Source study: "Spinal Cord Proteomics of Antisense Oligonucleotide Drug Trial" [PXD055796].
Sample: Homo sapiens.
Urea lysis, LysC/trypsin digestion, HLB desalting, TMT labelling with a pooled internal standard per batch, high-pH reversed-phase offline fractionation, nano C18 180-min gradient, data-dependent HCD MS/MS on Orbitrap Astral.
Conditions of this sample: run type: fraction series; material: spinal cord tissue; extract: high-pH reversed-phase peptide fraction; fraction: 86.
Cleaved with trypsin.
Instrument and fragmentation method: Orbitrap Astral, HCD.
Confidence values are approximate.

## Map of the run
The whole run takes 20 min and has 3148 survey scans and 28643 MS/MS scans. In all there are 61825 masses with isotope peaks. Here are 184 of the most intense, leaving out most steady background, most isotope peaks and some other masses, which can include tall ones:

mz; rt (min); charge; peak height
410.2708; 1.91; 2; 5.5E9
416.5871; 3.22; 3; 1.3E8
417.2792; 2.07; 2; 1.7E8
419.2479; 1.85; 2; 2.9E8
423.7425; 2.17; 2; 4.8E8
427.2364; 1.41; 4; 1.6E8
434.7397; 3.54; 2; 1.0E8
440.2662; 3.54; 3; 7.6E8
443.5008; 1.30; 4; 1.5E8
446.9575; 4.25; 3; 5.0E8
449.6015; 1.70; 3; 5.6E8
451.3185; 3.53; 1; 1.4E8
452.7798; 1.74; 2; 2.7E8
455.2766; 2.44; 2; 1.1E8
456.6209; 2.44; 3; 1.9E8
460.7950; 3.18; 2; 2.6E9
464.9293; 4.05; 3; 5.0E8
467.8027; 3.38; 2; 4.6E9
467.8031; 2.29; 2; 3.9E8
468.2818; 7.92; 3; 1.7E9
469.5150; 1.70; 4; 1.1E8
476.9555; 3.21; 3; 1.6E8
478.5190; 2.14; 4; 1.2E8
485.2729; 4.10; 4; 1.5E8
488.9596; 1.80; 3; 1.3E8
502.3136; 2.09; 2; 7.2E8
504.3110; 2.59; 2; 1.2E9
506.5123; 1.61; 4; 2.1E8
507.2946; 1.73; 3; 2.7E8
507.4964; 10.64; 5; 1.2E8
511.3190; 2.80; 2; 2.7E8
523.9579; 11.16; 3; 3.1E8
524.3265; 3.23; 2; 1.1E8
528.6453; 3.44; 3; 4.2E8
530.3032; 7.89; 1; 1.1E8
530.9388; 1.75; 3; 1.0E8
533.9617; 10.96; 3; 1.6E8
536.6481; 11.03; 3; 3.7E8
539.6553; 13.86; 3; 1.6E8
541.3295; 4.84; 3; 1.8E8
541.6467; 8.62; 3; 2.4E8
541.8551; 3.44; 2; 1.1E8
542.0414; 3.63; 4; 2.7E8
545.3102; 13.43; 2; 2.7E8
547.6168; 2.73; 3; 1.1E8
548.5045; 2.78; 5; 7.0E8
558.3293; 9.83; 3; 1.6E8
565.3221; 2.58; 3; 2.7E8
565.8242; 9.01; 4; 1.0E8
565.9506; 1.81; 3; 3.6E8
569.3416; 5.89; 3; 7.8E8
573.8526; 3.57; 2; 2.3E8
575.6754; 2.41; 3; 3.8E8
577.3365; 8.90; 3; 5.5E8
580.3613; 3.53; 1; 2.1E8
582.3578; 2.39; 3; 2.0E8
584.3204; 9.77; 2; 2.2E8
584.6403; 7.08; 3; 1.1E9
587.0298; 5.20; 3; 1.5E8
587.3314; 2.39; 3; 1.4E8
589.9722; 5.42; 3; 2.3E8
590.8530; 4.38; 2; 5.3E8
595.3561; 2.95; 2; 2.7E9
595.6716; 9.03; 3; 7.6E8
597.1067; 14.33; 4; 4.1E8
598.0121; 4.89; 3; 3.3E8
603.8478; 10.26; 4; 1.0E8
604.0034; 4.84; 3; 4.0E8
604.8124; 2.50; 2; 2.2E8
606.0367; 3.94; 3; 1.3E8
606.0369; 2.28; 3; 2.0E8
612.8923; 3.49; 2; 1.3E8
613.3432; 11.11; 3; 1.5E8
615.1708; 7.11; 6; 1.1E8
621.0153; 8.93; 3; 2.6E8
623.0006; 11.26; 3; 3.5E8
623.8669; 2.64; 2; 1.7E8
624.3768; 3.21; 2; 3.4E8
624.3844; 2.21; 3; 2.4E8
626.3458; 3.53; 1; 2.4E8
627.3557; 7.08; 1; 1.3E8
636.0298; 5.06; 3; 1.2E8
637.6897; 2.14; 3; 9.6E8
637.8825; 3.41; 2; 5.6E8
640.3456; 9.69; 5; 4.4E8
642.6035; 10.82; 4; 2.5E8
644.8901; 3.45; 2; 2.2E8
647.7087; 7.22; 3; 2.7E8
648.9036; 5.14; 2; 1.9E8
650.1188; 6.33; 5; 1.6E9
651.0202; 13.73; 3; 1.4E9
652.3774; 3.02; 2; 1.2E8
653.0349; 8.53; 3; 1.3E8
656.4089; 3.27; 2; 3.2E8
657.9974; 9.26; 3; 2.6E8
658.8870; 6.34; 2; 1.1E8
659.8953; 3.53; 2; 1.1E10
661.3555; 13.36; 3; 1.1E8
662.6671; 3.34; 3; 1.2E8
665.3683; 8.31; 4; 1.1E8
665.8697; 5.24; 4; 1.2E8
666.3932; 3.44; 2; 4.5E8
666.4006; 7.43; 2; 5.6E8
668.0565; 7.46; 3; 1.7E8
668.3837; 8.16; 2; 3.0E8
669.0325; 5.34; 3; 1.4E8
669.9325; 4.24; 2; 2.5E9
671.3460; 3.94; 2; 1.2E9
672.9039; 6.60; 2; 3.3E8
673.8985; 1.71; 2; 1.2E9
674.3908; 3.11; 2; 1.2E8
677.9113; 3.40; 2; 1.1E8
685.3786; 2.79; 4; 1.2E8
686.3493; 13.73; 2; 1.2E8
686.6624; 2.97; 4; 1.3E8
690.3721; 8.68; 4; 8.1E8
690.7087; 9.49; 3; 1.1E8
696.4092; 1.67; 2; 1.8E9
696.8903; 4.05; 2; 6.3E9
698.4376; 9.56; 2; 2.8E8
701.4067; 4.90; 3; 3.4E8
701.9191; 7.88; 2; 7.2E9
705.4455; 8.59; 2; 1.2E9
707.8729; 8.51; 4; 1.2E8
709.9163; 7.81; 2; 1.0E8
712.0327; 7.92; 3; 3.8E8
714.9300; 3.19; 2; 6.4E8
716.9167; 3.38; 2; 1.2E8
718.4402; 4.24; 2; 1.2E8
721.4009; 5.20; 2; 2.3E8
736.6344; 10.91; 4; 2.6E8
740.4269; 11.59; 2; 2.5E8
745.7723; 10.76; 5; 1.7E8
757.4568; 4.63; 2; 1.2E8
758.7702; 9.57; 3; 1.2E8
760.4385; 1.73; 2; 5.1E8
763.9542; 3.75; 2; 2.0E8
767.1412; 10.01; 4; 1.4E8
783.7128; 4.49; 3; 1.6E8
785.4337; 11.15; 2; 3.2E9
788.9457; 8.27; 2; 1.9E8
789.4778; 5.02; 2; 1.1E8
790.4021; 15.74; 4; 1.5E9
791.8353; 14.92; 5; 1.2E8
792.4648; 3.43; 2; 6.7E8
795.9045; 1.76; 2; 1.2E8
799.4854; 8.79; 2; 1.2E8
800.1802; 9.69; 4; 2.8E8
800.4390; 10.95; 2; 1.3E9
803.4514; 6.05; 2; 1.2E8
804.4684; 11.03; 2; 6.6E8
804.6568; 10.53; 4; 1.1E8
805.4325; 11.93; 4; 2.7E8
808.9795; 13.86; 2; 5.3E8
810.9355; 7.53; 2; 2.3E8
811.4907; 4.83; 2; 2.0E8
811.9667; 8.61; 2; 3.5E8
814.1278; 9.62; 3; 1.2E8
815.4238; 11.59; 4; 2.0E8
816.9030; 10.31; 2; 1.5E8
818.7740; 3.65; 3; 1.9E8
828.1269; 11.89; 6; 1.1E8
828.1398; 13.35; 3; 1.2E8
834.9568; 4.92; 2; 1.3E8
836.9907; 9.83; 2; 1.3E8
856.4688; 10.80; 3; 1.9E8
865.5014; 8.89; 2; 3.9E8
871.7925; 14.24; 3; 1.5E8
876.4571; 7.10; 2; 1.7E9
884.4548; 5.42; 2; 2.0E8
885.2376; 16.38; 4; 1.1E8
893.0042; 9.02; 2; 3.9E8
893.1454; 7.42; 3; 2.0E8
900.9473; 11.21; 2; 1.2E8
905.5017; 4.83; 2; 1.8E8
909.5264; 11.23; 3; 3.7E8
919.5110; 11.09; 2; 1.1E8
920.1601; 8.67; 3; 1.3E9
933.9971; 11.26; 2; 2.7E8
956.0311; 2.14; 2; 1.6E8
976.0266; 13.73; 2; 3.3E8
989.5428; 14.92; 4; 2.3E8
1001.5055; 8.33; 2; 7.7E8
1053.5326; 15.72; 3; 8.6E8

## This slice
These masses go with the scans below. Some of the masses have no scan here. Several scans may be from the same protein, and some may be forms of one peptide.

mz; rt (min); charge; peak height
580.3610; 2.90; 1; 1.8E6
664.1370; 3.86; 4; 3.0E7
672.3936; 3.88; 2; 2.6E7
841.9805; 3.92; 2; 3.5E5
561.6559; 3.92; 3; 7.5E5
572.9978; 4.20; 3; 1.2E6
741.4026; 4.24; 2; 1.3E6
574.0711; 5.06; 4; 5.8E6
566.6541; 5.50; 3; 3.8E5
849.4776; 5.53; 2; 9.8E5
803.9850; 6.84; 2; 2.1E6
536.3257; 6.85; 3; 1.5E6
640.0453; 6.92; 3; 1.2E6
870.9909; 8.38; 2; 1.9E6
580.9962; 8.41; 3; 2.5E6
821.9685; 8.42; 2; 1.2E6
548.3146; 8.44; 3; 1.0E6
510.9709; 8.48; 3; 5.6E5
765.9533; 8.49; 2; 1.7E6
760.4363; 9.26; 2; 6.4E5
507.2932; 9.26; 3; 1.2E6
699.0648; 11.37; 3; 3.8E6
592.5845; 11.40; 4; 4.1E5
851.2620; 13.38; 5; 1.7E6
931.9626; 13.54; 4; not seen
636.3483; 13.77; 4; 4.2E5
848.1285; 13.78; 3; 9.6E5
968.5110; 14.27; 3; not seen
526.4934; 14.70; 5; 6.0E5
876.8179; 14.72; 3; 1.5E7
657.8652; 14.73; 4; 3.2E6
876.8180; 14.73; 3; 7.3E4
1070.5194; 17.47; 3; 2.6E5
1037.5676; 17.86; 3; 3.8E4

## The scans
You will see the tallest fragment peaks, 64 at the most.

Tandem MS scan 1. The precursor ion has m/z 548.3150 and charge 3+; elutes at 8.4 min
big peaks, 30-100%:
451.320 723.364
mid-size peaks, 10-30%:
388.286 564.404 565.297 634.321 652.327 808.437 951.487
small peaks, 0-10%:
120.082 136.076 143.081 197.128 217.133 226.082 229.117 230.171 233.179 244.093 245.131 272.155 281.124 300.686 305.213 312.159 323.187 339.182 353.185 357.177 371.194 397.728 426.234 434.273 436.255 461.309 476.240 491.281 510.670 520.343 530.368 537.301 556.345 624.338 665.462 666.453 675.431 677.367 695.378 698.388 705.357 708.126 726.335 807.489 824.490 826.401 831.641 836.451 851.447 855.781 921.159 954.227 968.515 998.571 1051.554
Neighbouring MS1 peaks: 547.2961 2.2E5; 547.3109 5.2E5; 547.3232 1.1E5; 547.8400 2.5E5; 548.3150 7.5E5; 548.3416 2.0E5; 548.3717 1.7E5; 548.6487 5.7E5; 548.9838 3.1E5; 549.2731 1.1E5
What each peak is: y1 (451.320), y2 (564.404), y4 (807.489), b1 (436.255), b2 (565.297), b3 (652.327), b4 (723.364), b5 (836.451), y3-NH3 (675.431), b3-H2O (634.321), b4-H2O (705.357), a2 (537.301), a3 (624.338), LD internal (229.117), DQ internal (244.093), LDQ internal (357.177), intact tag (305.213)
Peptide call: (+304.21)-MESALDQLK(+304.21)
Probability correct: 0.99

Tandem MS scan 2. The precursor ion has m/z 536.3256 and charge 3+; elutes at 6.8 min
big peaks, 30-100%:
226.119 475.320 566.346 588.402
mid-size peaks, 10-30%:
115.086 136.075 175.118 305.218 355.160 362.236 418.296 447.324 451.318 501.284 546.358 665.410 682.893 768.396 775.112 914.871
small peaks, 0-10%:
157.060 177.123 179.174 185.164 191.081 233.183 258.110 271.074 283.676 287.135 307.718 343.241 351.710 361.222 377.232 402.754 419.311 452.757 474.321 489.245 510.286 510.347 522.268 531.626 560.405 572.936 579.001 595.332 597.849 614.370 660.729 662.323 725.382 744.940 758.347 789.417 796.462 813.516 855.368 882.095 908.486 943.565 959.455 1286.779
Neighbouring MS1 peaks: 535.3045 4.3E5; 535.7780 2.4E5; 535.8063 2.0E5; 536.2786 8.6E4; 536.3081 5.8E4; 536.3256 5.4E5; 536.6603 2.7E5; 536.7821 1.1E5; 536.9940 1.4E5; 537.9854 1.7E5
What each peak is: y1 (451.318), y2 (566.346), y2^2 (283.676), y3 (665.410), y6^2 (510.286), b1 (362.236), b2 (475.320), b3 (588.402), b5 (813.516), y5-H2O^2 (452.757), y6-H2O^2 (501.284), y8-H2O^2 (614.370), a2 (447.324), a3 (560.405), PQ internal (226.119), QE internal (258.110), PQE internal (355.160)
Peptide call: (+304.21)-GILPQEVDK(+304.21)
Probability correct: 0.99

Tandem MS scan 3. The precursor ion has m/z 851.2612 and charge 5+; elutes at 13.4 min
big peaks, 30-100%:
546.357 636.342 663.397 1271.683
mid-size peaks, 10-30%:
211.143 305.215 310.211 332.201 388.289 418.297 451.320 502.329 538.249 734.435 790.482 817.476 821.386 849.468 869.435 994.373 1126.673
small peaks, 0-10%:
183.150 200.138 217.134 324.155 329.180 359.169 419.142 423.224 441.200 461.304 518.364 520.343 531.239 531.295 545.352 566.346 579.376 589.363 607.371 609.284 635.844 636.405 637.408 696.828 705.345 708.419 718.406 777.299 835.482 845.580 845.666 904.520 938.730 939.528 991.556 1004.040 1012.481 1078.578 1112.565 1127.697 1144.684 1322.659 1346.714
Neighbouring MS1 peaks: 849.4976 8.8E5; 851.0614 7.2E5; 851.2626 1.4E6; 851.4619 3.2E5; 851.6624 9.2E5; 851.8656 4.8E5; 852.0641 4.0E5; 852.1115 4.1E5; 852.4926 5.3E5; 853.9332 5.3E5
What each peak is: no ion series assigned
Peptide call: no peptide assigned

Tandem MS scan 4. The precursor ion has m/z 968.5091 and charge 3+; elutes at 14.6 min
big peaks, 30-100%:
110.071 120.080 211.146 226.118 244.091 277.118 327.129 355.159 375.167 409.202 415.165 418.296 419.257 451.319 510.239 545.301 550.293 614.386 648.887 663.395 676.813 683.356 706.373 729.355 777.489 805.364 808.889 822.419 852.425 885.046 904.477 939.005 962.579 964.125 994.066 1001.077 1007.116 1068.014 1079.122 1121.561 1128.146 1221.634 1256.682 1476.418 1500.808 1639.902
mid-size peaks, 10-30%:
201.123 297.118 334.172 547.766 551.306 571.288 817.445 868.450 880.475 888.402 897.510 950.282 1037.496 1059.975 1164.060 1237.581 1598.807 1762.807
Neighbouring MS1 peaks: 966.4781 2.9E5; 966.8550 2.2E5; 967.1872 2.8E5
What each peak is: y1 (451.319), y3 (663.395), y6 (962.579), b1 (419.257), b2 (550.293), b6 (1037.496), immonium F (120.080)
Peptide call: (+304.21)-NMPFQDGQEFELSISVLPDK(+304.21) as its M+1 isotope
Probability correct: 0.85

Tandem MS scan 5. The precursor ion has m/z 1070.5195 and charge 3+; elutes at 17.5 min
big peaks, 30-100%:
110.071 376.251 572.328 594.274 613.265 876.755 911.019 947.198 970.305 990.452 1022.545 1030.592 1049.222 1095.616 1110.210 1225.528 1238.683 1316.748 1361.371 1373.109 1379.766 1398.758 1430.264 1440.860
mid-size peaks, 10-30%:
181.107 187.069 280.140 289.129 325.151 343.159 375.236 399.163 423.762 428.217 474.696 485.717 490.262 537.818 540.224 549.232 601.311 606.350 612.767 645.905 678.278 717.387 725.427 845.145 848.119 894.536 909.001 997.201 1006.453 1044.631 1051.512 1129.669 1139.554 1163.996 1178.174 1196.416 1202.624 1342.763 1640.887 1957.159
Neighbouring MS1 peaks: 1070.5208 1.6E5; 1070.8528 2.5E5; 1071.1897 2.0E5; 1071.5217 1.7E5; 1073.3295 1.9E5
What each peak is: y3 (375.236), y4 (490.262), y6 (717.387), y9 (1030.592), y10 (1129.669), b1 (376.251), b3 (606.350), b8 (1225.528)
Peptide call: (+304.21)-ATEC(+57.02)C(+57.02)GNQAAGNDALQDVLSLLNDLSR
Probability correct: 0.90

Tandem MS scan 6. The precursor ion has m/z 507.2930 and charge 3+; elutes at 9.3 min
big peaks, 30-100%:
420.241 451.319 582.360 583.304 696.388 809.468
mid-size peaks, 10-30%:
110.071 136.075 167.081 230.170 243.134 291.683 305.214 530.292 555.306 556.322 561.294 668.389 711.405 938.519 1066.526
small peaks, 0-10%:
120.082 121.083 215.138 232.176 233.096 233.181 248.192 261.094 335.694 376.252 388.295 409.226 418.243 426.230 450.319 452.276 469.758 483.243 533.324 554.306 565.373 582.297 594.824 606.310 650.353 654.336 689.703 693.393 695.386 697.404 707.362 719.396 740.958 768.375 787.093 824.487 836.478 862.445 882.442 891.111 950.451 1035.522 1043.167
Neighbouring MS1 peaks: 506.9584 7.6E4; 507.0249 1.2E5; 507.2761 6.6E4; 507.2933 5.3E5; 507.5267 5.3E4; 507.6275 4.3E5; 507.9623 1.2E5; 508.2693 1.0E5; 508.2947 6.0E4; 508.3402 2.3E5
What each peak is: y1 (451.319), y2 (582.360), y2^2 (291.683), y3 (711.405), y4 (824.487), b1 (420.241), b2 (583.304), b3 (696.388), b4 (809.468), b5 (938.519), y3-H2O (693.393), a2 (555.306), a3 (668.389), LE-CO internal (215.138), LE internal (243.134), immonium Y (136.075), intact tag (305.214)
Peptide call: (+304.21)-DYLLEMK(+304.21)
Probability correct: 0.98

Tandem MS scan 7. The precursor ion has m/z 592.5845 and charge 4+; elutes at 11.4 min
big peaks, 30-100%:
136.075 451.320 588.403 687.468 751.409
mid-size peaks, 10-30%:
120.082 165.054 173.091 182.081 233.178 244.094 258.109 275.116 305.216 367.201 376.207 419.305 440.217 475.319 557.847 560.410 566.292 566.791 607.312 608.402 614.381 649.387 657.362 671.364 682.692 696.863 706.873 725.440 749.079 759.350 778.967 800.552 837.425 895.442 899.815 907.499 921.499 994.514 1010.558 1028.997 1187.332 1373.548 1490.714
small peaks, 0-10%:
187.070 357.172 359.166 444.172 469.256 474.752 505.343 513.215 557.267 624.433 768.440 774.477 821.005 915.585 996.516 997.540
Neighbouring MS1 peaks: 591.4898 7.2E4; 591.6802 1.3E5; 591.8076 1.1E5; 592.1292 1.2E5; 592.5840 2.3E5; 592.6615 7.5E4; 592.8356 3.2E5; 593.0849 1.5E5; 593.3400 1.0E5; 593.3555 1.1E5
What each peak is: y1 (451.320), y2 (608.402), y3 (768.440), b2 (475.319), b3 (588.403), b4 (687.468), b5 (800.552), b6 (915.585), y3-NH3 (751.409), y3-NH3^2 (376.207), y5-NH3 (907.499), a3 (560.410), AEG internal (258.109), DQAE internal (444.172), intact tag (305.216)
Peptide call: (+304.21)-LGLVLDQAEAEGVC(+57.02)R(+0.98)K(+304.21)
Probability correct: 0.90

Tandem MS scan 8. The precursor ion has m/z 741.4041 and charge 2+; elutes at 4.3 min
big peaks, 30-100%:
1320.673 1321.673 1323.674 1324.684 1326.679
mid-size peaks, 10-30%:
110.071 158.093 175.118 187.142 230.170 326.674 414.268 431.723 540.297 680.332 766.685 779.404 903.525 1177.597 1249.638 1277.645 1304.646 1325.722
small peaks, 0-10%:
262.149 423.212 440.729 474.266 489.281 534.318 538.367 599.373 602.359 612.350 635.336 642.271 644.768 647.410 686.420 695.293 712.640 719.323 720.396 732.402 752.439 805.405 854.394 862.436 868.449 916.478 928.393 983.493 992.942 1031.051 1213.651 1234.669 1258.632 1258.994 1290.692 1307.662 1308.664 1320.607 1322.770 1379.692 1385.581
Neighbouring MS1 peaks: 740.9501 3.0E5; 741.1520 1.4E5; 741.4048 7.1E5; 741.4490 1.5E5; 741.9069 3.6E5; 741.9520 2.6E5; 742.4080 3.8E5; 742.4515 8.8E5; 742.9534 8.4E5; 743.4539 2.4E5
What each peak is: y1 (175.118), y2 (262.149), y5 (602.359), y8 (903.525), b3 (680.332), b4 (779.404), y1-NH3 (158.093), b5-H2O (862.436), precursor-H2O^2 (732.402)
Peptide call: (+304.21)-C(+57.02)NTVTINLSR
Probability correct: 0.90

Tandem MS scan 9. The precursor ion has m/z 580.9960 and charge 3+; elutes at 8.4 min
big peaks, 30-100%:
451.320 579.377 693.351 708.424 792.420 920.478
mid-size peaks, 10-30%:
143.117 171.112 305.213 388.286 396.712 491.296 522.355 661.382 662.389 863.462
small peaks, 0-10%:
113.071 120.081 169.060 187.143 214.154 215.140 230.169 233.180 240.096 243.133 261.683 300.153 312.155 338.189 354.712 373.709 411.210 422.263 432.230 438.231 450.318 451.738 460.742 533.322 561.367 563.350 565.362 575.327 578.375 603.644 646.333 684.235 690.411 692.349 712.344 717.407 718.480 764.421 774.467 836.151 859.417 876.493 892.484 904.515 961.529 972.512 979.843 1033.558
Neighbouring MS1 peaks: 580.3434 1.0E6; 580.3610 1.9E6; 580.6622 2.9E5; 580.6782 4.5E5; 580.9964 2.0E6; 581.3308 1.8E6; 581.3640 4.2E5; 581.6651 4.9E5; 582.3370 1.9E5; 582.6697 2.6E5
What each peak is: y1 (451.320), y2 (522.355), y2^2 (261.683), y3 (579.377), y4 (708.424), y4^2 (354.712), b1 (491.296), b3 (693.351), b4 (792.420), b5 (863.462), b6 (920.478), b7 (1033.558), y3-H2O (561.367), y4-H2O (690.411), a4 (764.421), a6 (892.484), precursor-NH3^3 (575.327), VA-CO internal (143.117), VA internal (171.112), LE-CO internal (215.140), LE internal (243.133), GLE internal (300.153), intact tag (305.213)
Peptide call: (+304.21)-WSDVAGLEGAK(+304.21)
Probability correct: 0.99

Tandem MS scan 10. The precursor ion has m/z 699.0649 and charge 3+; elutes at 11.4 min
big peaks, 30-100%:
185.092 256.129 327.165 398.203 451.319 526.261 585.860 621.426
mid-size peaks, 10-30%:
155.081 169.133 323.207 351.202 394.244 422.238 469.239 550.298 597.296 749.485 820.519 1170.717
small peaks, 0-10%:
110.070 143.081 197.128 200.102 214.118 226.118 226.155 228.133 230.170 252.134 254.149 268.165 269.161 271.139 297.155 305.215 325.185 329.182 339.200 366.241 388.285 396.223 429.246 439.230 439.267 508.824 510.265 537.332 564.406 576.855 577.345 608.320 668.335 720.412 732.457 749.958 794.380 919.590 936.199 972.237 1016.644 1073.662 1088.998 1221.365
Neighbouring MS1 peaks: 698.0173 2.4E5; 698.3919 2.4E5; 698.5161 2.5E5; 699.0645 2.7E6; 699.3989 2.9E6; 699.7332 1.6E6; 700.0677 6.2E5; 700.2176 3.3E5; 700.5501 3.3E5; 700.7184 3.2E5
What each peak is: y1 (451.319), y2 (564.406), y3 (621.426), y4 (749.485), y5 (820.519), y6 (919.590), y7 (1016.644), y7^2 (508.824), y8 (1073.662), y8^2 (537.332), y9 (1170.717), y9^2 (585.860), b2 (185.092), b3 (256.129), b4 (327.165), b5 (398.203), b6 (469.239), b7 (526.261), b8 (597.296), b9 (668.335), y4-NH3 (732.457), y9-NH3^2 (577.345), b11-H2O (794.380), a3 (228.133), AA internal (143.081), PG internal (155.081), PV-CO internal (169.133), PV internal (197.128), AQ internal (200.102), AAA internal (214.118), PGP internal (252.134), GPV internal (254.149), GLP internal (268.165), AAAG internal (271.139), GLPG internal (325.185), ASGL internal (329.182), PGPV internal (351.202), PVAQ internal (396.223), PGPVA internal (422.238), PGPVAQ internal (550.298), intact tag (305.215)
Peptide call: (+42.01)-AAAAAAGAASGLPGPVAQGLK(+304.21)
Probability correct: 0.99

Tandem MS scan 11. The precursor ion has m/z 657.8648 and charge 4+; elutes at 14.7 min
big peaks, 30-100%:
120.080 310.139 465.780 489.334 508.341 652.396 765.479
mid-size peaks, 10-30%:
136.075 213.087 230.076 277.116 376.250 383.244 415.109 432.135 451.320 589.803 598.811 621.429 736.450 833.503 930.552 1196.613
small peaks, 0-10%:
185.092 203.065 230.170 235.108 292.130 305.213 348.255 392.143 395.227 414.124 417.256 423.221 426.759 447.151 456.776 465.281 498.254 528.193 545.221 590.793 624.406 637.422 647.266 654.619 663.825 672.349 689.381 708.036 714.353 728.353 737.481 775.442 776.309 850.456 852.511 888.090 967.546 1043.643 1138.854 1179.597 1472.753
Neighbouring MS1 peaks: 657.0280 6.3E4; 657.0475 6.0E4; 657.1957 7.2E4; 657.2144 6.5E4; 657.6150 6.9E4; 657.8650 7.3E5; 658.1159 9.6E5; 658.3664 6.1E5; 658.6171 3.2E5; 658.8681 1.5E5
What each peak is: y1 (451.320), y2 (508.341), y3 (621.429), y4 (736.450), y5 (833.503), y5^2 (417.256), y6 (930.552), y6^2 (465.780), y7 (1043.643), b1 (376.250), b2 (489.334), b3 (652.396), b4 (765.479), b5 (852.511), b6 (967.546), b8 (1196.613), y6-H2O^2 (456.776), b8-NH3 (1179.597), a1 (348.255), a3 (624.406), a4 (737.481), PD-CO internal (185.092), SD internal (203.065), PD internal (213.087), DN internal (230.076), FE internal (277.116), PPD internal (310.139), DFE internal (392.143), LPPD internal (423.221), SDND internal (432.135), immonium F (120.080), immonium Y (136.075), intact tag (305.213)
Peptide call: (+304.21)-ALYLSDNDFEILPPDIGK(+304.21)
Probability correct: 0.99

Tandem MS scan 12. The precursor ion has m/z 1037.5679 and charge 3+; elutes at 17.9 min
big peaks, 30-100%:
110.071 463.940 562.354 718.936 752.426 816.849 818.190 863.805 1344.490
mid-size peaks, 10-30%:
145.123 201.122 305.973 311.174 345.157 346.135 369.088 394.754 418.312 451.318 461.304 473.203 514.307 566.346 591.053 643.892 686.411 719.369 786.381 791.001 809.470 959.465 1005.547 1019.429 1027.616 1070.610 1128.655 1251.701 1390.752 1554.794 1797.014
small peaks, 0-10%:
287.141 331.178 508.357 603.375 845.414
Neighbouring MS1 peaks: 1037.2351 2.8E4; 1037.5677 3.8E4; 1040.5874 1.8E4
What each peak is: y1 (451.318), y2 (566.346), y5 (809.470), b2 (461.304), b4 (686.411), b7 (1027.616), b8 (1128.655), b10 (1390.752), y7-NH3 (1005.547)
Peptide call: (+304.21)-GVPQIEVTFDIDAN(+0.98)GILNVTAADK(+304.21) as its M+1 isotope
Probability correct: 0.85

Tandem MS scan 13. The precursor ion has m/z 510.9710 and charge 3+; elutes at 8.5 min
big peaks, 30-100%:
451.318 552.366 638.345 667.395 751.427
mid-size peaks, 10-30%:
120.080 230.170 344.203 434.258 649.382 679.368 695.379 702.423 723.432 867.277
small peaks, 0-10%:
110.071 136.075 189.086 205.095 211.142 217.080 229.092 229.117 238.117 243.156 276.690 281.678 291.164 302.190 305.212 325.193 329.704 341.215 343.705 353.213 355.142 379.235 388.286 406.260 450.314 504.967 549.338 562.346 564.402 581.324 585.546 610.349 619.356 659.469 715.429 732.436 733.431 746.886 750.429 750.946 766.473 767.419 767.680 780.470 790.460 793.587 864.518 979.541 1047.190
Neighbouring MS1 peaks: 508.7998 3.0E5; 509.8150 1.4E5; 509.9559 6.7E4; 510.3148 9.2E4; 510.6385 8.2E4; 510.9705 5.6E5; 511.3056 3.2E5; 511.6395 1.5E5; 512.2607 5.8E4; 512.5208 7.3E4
What each peak is: y1 (451.318), y2 (552.366), y2^2 (276.690), y3 (667.395), y4 (780.470), y7^2 (549.338), b1 (434.258), b2 (581.324), b3 (638.345), b4 (751.427), b5 (864.518), b6 (979.541), y3-H2O (649.382), y3-H2O^2 (325.193), b4-H2O (733.431), a1 (406.260), a3 (610.349), a4 (723.432), precursor-H2O^3 (504.967), DT-CO internal (189.086), FG internal (205.095), DT internal (217.080), ID internal (229.117), immonium F (120.080), intact tag (305.212)
Peptide call: (+304.21)-EFGLIDTK(+304.21)
Probability correct: 0.99

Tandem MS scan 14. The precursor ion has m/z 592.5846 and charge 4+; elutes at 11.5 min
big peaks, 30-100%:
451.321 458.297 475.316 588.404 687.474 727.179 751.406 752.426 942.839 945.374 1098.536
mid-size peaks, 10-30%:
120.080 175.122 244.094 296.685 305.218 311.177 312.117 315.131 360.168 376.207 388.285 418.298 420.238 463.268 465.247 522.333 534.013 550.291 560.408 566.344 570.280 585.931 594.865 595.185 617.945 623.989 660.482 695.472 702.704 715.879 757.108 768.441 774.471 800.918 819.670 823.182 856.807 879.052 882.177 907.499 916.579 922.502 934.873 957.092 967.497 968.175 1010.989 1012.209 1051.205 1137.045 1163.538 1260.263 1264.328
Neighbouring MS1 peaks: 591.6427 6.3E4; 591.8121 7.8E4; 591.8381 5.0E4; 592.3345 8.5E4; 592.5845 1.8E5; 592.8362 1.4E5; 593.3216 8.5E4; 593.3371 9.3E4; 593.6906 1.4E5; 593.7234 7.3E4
What each peak is: y1 (451.321), b1 (418.298), b2 (475.316), b3 (588.404), b4 (687.474), a3 (560.408)
Peptide call: (+304.21)-LGLVLDQ(+0.98)AEAEGVC(+57.02)RK(+304.21)
Probability correct: 0.35

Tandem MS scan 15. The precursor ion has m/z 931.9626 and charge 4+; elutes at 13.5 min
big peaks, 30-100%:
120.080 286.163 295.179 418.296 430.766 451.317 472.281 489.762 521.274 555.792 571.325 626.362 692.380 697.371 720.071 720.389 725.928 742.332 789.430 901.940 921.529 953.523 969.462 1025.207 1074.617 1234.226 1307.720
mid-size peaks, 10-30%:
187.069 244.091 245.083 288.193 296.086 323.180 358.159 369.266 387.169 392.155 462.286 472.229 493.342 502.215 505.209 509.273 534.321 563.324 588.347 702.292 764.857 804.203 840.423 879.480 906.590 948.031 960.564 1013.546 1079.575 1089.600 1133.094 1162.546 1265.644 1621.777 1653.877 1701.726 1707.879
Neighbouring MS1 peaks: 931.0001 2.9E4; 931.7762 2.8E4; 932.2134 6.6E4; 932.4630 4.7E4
What each peak is: no ion series assigned
Peptide call: unassigned

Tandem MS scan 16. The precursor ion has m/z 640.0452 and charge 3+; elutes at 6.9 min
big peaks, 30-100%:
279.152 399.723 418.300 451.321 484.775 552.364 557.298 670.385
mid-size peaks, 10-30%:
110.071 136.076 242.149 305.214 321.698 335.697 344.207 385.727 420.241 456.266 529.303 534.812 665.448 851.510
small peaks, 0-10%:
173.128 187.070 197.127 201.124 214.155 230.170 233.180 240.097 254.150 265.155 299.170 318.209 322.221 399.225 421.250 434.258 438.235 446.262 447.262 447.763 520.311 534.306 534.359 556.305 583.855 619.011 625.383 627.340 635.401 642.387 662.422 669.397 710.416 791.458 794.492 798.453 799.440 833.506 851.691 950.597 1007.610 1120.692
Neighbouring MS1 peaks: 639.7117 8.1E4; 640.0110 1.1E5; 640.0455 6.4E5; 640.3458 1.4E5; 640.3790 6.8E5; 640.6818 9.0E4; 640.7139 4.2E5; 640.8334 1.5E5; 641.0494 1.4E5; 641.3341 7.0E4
What each peak is: y1 (451.321), y2 (552.364), y3 (665.448), y4 (794.492), y5 (851.510), y6 (950.597), y7 (1007.610), y8 (1120.692), b1 (420.241), b2 (557.298), b2^2 (279.152), b3 (670.385), b3^2 (335.697), b4 (798.453), b4^2 (399.723), b5^2 (456.266), b6^2 (484.775), b7^2 (534.306), b9^2 (627.340), y2-H2O (534.359), y5-H2O (833.506), b5-H2O^2 (447.262), a2 (529.303), a3 (642.387), GE internal (187.070), IQ-CO internal (214.155), IQ internal (242.149), QLG internal (299.170), VGEL internal (399.225), immonium H (110.071), intact tag (305.214)
Peptide call: (+304.21)-DHIQLGVGELTK(+304.21)
Probability correct: 0.99

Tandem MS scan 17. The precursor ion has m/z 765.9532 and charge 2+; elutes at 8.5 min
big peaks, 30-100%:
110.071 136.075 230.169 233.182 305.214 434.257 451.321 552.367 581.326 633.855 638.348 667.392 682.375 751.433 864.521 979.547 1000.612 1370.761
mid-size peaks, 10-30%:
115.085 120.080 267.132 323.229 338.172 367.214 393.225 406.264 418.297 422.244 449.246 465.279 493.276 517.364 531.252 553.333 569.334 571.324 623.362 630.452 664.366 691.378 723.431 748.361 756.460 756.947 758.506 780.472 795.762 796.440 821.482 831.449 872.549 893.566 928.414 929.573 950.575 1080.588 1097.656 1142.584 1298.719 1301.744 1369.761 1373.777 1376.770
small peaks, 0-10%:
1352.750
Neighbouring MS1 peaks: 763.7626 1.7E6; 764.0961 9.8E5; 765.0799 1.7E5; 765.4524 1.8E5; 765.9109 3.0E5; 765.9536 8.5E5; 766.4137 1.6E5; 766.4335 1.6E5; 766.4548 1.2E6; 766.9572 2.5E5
Same neutral mass as scan 13, at another charge and at about the same time. Shared peaks include scan 13's b3, b4, b5, b6, y1, y2, y3 and y4.
What each peak is: y1 (451.321), y2 (552.367), y3 (667.392), y4 (780.472), y5 (893.566), y6 (950.575), y7 (1097.656), b1 (434.257), b2 (581.326), b3 (638.348), b4 (751.433), b5 (864.521), b6 (979.547), b7 (1080.588), a1 (406.264), a2 (553.333), precursor-H2O^2 (756.947), immonium F (120.080), intact tag (305.214)
Peptide call: (+304.21)-EFGLIDTK(+304.21)
Probability correct: 0.99

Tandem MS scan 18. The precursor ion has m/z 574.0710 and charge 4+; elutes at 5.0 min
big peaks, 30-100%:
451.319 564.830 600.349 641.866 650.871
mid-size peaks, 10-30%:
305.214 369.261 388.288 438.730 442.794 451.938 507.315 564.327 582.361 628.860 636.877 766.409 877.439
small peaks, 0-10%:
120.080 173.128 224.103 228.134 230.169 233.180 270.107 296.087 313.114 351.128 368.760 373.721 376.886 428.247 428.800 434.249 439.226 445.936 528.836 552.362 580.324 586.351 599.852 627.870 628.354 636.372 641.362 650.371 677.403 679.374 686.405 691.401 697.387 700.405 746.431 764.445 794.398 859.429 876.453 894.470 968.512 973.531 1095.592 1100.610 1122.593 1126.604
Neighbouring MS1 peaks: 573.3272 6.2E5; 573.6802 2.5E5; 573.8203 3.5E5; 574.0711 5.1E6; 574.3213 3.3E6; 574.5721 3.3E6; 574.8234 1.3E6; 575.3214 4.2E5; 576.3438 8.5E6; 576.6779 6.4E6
What each peak is: y1 (451.319), y2 (582.361), y3 (697.387), y4 (766.409), y5 (894.470), b1^2 (369.261), b2^2 (442.794), b3^2 (507.315), b4^2 (564.830), b5^2 (600.349), b6^2 (650.871), b7^2 (700.405), y3-H2O (679.374), y5-H2O (876.453), y5-NH3 (877.439), y5-H2O^2 (438.730), y5-NH3^2 (439.226), b6-H2O^2 (641.866), b7-H2O^2 (691.401), VQ internal (228.134), QS(-18.01)D internal (313.114), immonium F (120.080), intact tag (305.214)
Peptide call: (+304.21)-K(+304.21)FEDATVQS(-18.01)DMK(+304.21)
Probability correct: 0.70
Alternatives: (+304.21)-K(+304.21)FEDATVQSD(-18.01)MK(+304.21) 0.20

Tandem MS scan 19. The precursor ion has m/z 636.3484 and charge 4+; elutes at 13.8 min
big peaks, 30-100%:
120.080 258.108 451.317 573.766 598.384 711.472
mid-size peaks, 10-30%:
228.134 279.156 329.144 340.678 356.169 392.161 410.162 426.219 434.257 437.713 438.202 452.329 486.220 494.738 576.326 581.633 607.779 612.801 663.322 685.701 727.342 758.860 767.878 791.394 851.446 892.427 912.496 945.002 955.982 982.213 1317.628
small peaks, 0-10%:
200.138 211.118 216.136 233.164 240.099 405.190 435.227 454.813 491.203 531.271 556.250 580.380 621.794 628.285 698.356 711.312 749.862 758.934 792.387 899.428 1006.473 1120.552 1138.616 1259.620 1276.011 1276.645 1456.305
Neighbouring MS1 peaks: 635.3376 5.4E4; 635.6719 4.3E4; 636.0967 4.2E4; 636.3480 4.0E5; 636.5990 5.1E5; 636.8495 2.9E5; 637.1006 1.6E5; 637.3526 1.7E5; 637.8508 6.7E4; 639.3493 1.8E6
What each peak is: y1 (451.317), y2 (598.384), y3 (711.472), b1 (434.257), b3 (663.322), b4 (791.394), b5 (892.427), b6 (1006.473), y2-H2O (580.380), b2-H2O (531.271), QEA internal (329.144), immonium F (120.080)
Peptide call: (+304.21)-EDNQTNRLQEALN(+0.98)LFK(+304.21)
Probability correct: 0.50
Alternatives: (+304.21)-EDNQTN(+0.98)RLQEALNLFK(+304.21) 0.25; (+304.21)-EDNQTNRLQ(+0.98)EALNLFK(+304.21) 0.15

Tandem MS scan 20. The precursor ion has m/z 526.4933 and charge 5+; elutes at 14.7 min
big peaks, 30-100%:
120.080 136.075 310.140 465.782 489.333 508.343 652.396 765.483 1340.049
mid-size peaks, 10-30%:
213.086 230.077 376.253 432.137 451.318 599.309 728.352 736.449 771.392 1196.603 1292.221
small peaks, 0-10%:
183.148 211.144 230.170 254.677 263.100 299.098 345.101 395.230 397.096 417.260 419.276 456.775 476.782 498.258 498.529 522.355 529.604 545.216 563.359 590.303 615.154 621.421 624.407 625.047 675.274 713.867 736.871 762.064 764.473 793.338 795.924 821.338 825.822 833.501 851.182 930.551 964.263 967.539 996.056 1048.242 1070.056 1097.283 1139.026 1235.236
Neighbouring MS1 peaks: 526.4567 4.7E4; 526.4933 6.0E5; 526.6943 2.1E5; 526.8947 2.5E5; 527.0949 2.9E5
The same neutral mass as scan 11, in a different charge state and at about the same time. Shared peaks include scan 11's y1, y2, y3, y4, y5, y5^2, y6 and y6^2.
What each peak is: y1 (451.318), y2 (508.343), y2^2 (254.677), y3 (621.421), y4 (736.449), y5 (833.501), y5^2 (417.260), y6 (930.551), y6^2 (465.782), b1 (376.253), b2 (489.333), b3 (652.396), b4 (765.483), b6 (967.539), b8 (1196.603), y6-H2O^2 (456.775), a3 (624.407), LP-CO internal (183.148), LP internal (211.144), PD internal (213.086), DN internal (230.077), DF internal (263.100), PPD internal (310.140), DND internal (345.101), SDND internal (432.137), immonium F (120.080), immonium Y (136.075)
Peptide call: (+304.21)-ALYLSDNDFEILPPDIGK(+304.21)
Probability correct: 0.99

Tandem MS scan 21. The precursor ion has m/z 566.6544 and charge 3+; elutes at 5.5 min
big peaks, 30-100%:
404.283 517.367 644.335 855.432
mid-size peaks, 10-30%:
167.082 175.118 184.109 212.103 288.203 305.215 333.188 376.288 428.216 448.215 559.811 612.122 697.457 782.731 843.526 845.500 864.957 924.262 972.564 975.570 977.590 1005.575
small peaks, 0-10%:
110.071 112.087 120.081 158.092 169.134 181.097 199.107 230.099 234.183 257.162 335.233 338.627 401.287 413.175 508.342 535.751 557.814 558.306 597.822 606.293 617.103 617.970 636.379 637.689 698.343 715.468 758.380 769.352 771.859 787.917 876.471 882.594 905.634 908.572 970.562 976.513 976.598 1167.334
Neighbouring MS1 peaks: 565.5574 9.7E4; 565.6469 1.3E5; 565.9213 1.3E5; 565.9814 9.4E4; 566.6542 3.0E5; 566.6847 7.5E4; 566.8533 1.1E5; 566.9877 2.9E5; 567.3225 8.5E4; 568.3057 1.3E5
What each peak is: y1 (175.118), y3 (333.188), y4 (448.215), y6 (644.335), y7 (758.380), y8 (855.432), y8^2 (428.216), b1 (404.283), b2 (517.367), b4 (715.468), b5 (843.526), y1-NH3 (158.092), b4-H2O (697.457), a1 (376.288), PT-H2O internal (181.097), PN-CO internal (184.109), PT internal (199.107), PN internal (212.103), immonium R-NH3 (112.087), intact tag (305.215)
Peptide call: (+304.21)-VLPTQPNPVDASR
Probability correct: 0.99

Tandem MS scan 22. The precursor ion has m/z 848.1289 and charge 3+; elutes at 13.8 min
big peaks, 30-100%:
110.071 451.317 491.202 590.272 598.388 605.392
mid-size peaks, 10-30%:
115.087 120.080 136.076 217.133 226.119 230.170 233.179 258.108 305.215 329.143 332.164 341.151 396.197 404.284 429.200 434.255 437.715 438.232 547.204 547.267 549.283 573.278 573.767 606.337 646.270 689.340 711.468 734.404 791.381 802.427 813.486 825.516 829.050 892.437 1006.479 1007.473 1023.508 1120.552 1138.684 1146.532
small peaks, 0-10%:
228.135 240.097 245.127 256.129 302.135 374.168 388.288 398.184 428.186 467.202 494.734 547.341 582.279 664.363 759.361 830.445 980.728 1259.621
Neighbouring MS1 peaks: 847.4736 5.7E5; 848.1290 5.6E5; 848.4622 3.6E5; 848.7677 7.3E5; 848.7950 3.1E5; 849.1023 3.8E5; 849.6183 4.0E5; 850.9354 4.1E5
What each peak is: y1 (451.317), y2 (598.388), y3 (711.468), y4 (825.516), y7 (1138.684), b1 (434.255), b2 (549.283), b4 (791.381), b5 (892.437), b6 (1006.479), b7^2 (582.279), b7-NH3 (1146.532), b7-H2O^2 (573.278), b7-NH3^2 (573.767), b8-NH3 (1259.621), QEA internal (329.143), immonium F (120.080), intact tag (305.215)
Peptide call: (+304.21)-EDNQTNR(+0.98)LQEALNLFK(+304.21)
Probability correct: 0.85
Alternatives: (+304.21)-EDNQTN(+0.98)RLQEALNLFK(+304.21) 0.10

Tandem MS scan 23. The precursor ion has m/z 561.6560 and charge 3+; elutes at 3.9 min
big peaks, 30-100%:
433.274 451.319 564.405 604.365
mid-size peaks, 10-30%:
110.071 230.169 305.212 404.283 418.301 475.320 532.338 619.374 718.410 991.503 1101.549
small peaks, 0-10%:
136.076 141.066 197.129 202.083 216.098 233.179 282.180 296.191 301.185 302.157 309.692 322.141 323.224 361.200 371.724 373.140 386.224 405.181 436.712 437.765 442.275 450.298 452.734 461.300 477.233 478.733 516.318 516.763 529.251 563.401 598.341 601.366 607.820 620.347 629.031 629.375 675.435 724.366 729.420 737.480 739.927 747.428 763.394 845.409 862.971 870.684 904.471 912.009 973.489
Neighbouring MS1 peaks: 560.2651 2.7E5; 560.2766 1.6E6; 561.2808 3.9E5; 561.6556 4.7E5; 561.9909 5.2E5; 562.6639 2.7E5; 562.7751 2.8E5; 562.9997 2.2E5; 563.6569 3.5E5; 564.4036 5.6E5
What each peak is: y1 (451.319), y2 (564.405), b1 (418.301), b2 (475.320), b3 (532.338), b4 (619.374), b5 (747.428), b7 (991.503), y3-NH3 (675.435), b4-H2O (601.366), b5-H2O (729.420), b7-H2O (973.489), b8-H2O (1101.549), GGS internal (202.083), intact tag (305.212)
Peptide call: (+304.21)-LGGSQEDQIK(+304.21)
Probability correct: 0.99

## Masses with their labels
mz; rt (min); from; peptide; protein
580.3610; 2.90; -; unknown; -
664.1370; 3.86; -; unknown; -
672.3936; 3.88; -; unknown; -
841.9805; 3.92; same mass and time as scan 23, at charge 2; (+304.21)-LGGSQEDQIK(+304.21); TALDO1
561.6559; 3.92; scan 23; (+304.21)-LGGSQEDQIK(+304.21); TALDO1
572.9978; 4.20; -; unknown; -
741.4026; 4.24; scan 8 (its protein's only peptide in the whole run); (+304.21)-C(+57.02)NTVTINLSR; ATG2B (rests on one peptide)
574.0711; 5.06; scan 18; (+304.21)-K(+304.21)FEDATVQS(-18.01)DMK(+304.21) (site uncertain); HSPA2
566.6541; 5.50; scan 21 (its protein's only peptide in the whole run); (+304.21)-VLPTQPNPVDASR; EMC1 (rests on one peptide)
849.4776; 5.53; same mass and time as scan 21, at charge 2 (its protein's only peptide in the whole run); (+304.21)-VLPTQPNPVDASR; EMC1 (rests on one peptide)
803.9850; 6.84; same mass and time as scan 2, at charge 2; (+304.21)-GILPQEVDK(+304.21); ABCA8
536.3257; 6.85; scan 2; (+304.21)-GILPQEVDK(+304.21); ABCA8
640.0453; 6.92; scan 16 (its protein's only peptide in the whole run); (+304.21)-DHIQLGVGELTK(+304.21); AKAIN1 (rests on one peptide)
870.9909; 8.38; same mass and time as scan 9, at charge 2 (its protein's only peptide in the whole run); (+304.21)-WSDVAGLEGAK(+304.21); VPS4B (rests on one peptide)
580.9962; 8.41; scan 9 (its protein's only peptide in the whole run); (+304.21)-WSDVAGLEGAK(+304.21); VPS4B (rests on one peptide)
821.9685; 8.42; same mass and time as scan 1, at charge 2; (+304.21)-MESALDQLK(+304.21); TALDO1
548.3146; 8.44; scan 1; (+304.21)-MESALDQLK(+304.21); TALDO1
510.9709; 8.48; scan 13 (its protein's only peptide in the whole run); (+304.21)-EFGLIDTK(+304.21); MOB3A (rests on one peptide)
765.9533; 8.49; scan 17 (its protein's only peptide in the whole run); (+304.21)-EFGLIDTK(+304.21); MOB3A (rests on one peptide)
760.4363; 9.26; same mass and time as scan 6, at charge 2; (+304.21)-DYLLEMK(+304.21); ABCA8 (or a close relative)
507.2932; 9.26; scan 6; (+304.21)-DYLLEMK(+304.21); ABCA8 (or a close relative)
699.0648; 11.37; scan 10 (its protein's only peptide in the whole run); (+42.01)-AAAAAAGAASGLPGPVAQGLK(+304.21); IPO9 (rests on one peptide)
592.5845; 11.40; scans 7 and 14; (+304.21)-LGLVLDQAEAEGVC(+57.02)R(+0.98)K(+304.21); CAPS
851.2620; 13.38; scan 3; unknown; -
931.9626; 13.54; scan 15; unknown; -
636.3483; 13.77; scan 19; (+304.21)-EDNQTNRLQEALN(+0.98)LFK(+304.21) (uncertain); GNAS
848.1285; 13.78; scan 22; (+304.21)-EDNQTNR(+0.98)LQEALNLFK(+304.21) (site uncertain); GNAS
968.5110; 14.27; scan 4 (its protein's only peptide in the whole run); (+304.21)-NMPFQDGQEFELSISVLPDK(+304.21) as its M+1 isotope; CLC (rests on one peptide)
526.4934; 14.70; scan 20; (+304.21)-ALYLSDNDFEILPPDIGK(+304.21); RSU1
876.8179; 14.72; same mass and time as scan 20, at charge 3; (+304.21)-ALYLSDNDFEILPPDIGK(+304.21); RSU1
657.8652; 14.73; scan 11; (+304.21)-ALYLSDNDFEILPPDIGK(+304.21); RSU1
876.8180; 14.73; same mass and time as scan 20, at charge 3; (+304.21)-ALYLSDNDFEILPPDIGK(+304.21); RSU1
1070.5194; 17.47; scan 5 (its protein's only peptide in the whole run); (+304.21)-ATEC(+57.02)C(+57.02)GNQAAGNDALQDVLSLLNDLSR; HECTD4 (rests on one peptide)
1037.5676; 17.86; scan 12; (+304.21)-GVPQIEVTFDIDAN(+0.98)GILNVTAADK(+304.21) as its M+1 isotope; HSPA2

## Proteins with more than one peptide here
- Scans 1 and 23: 2 peptides of Transaldolase (TALDO1, P37837). These scans cover residues 11-19 and 72-81 of its 337 residues.
- Scans 2 and 6: 2 peptides of ABC-type organic anion transporter ABCA8 (ABCA8, O94911). These scans cover residues 587-595 and 1512-1518 of its 1621 residues. 1 of the peptides could also come from a close relative.
- Scans 12 and 18: 2 peptides of Heat shock-related 70 kDa protein 2 (HSPA2, P54652). These scans cover residues 78-89 and 473-496 of its 639 residues.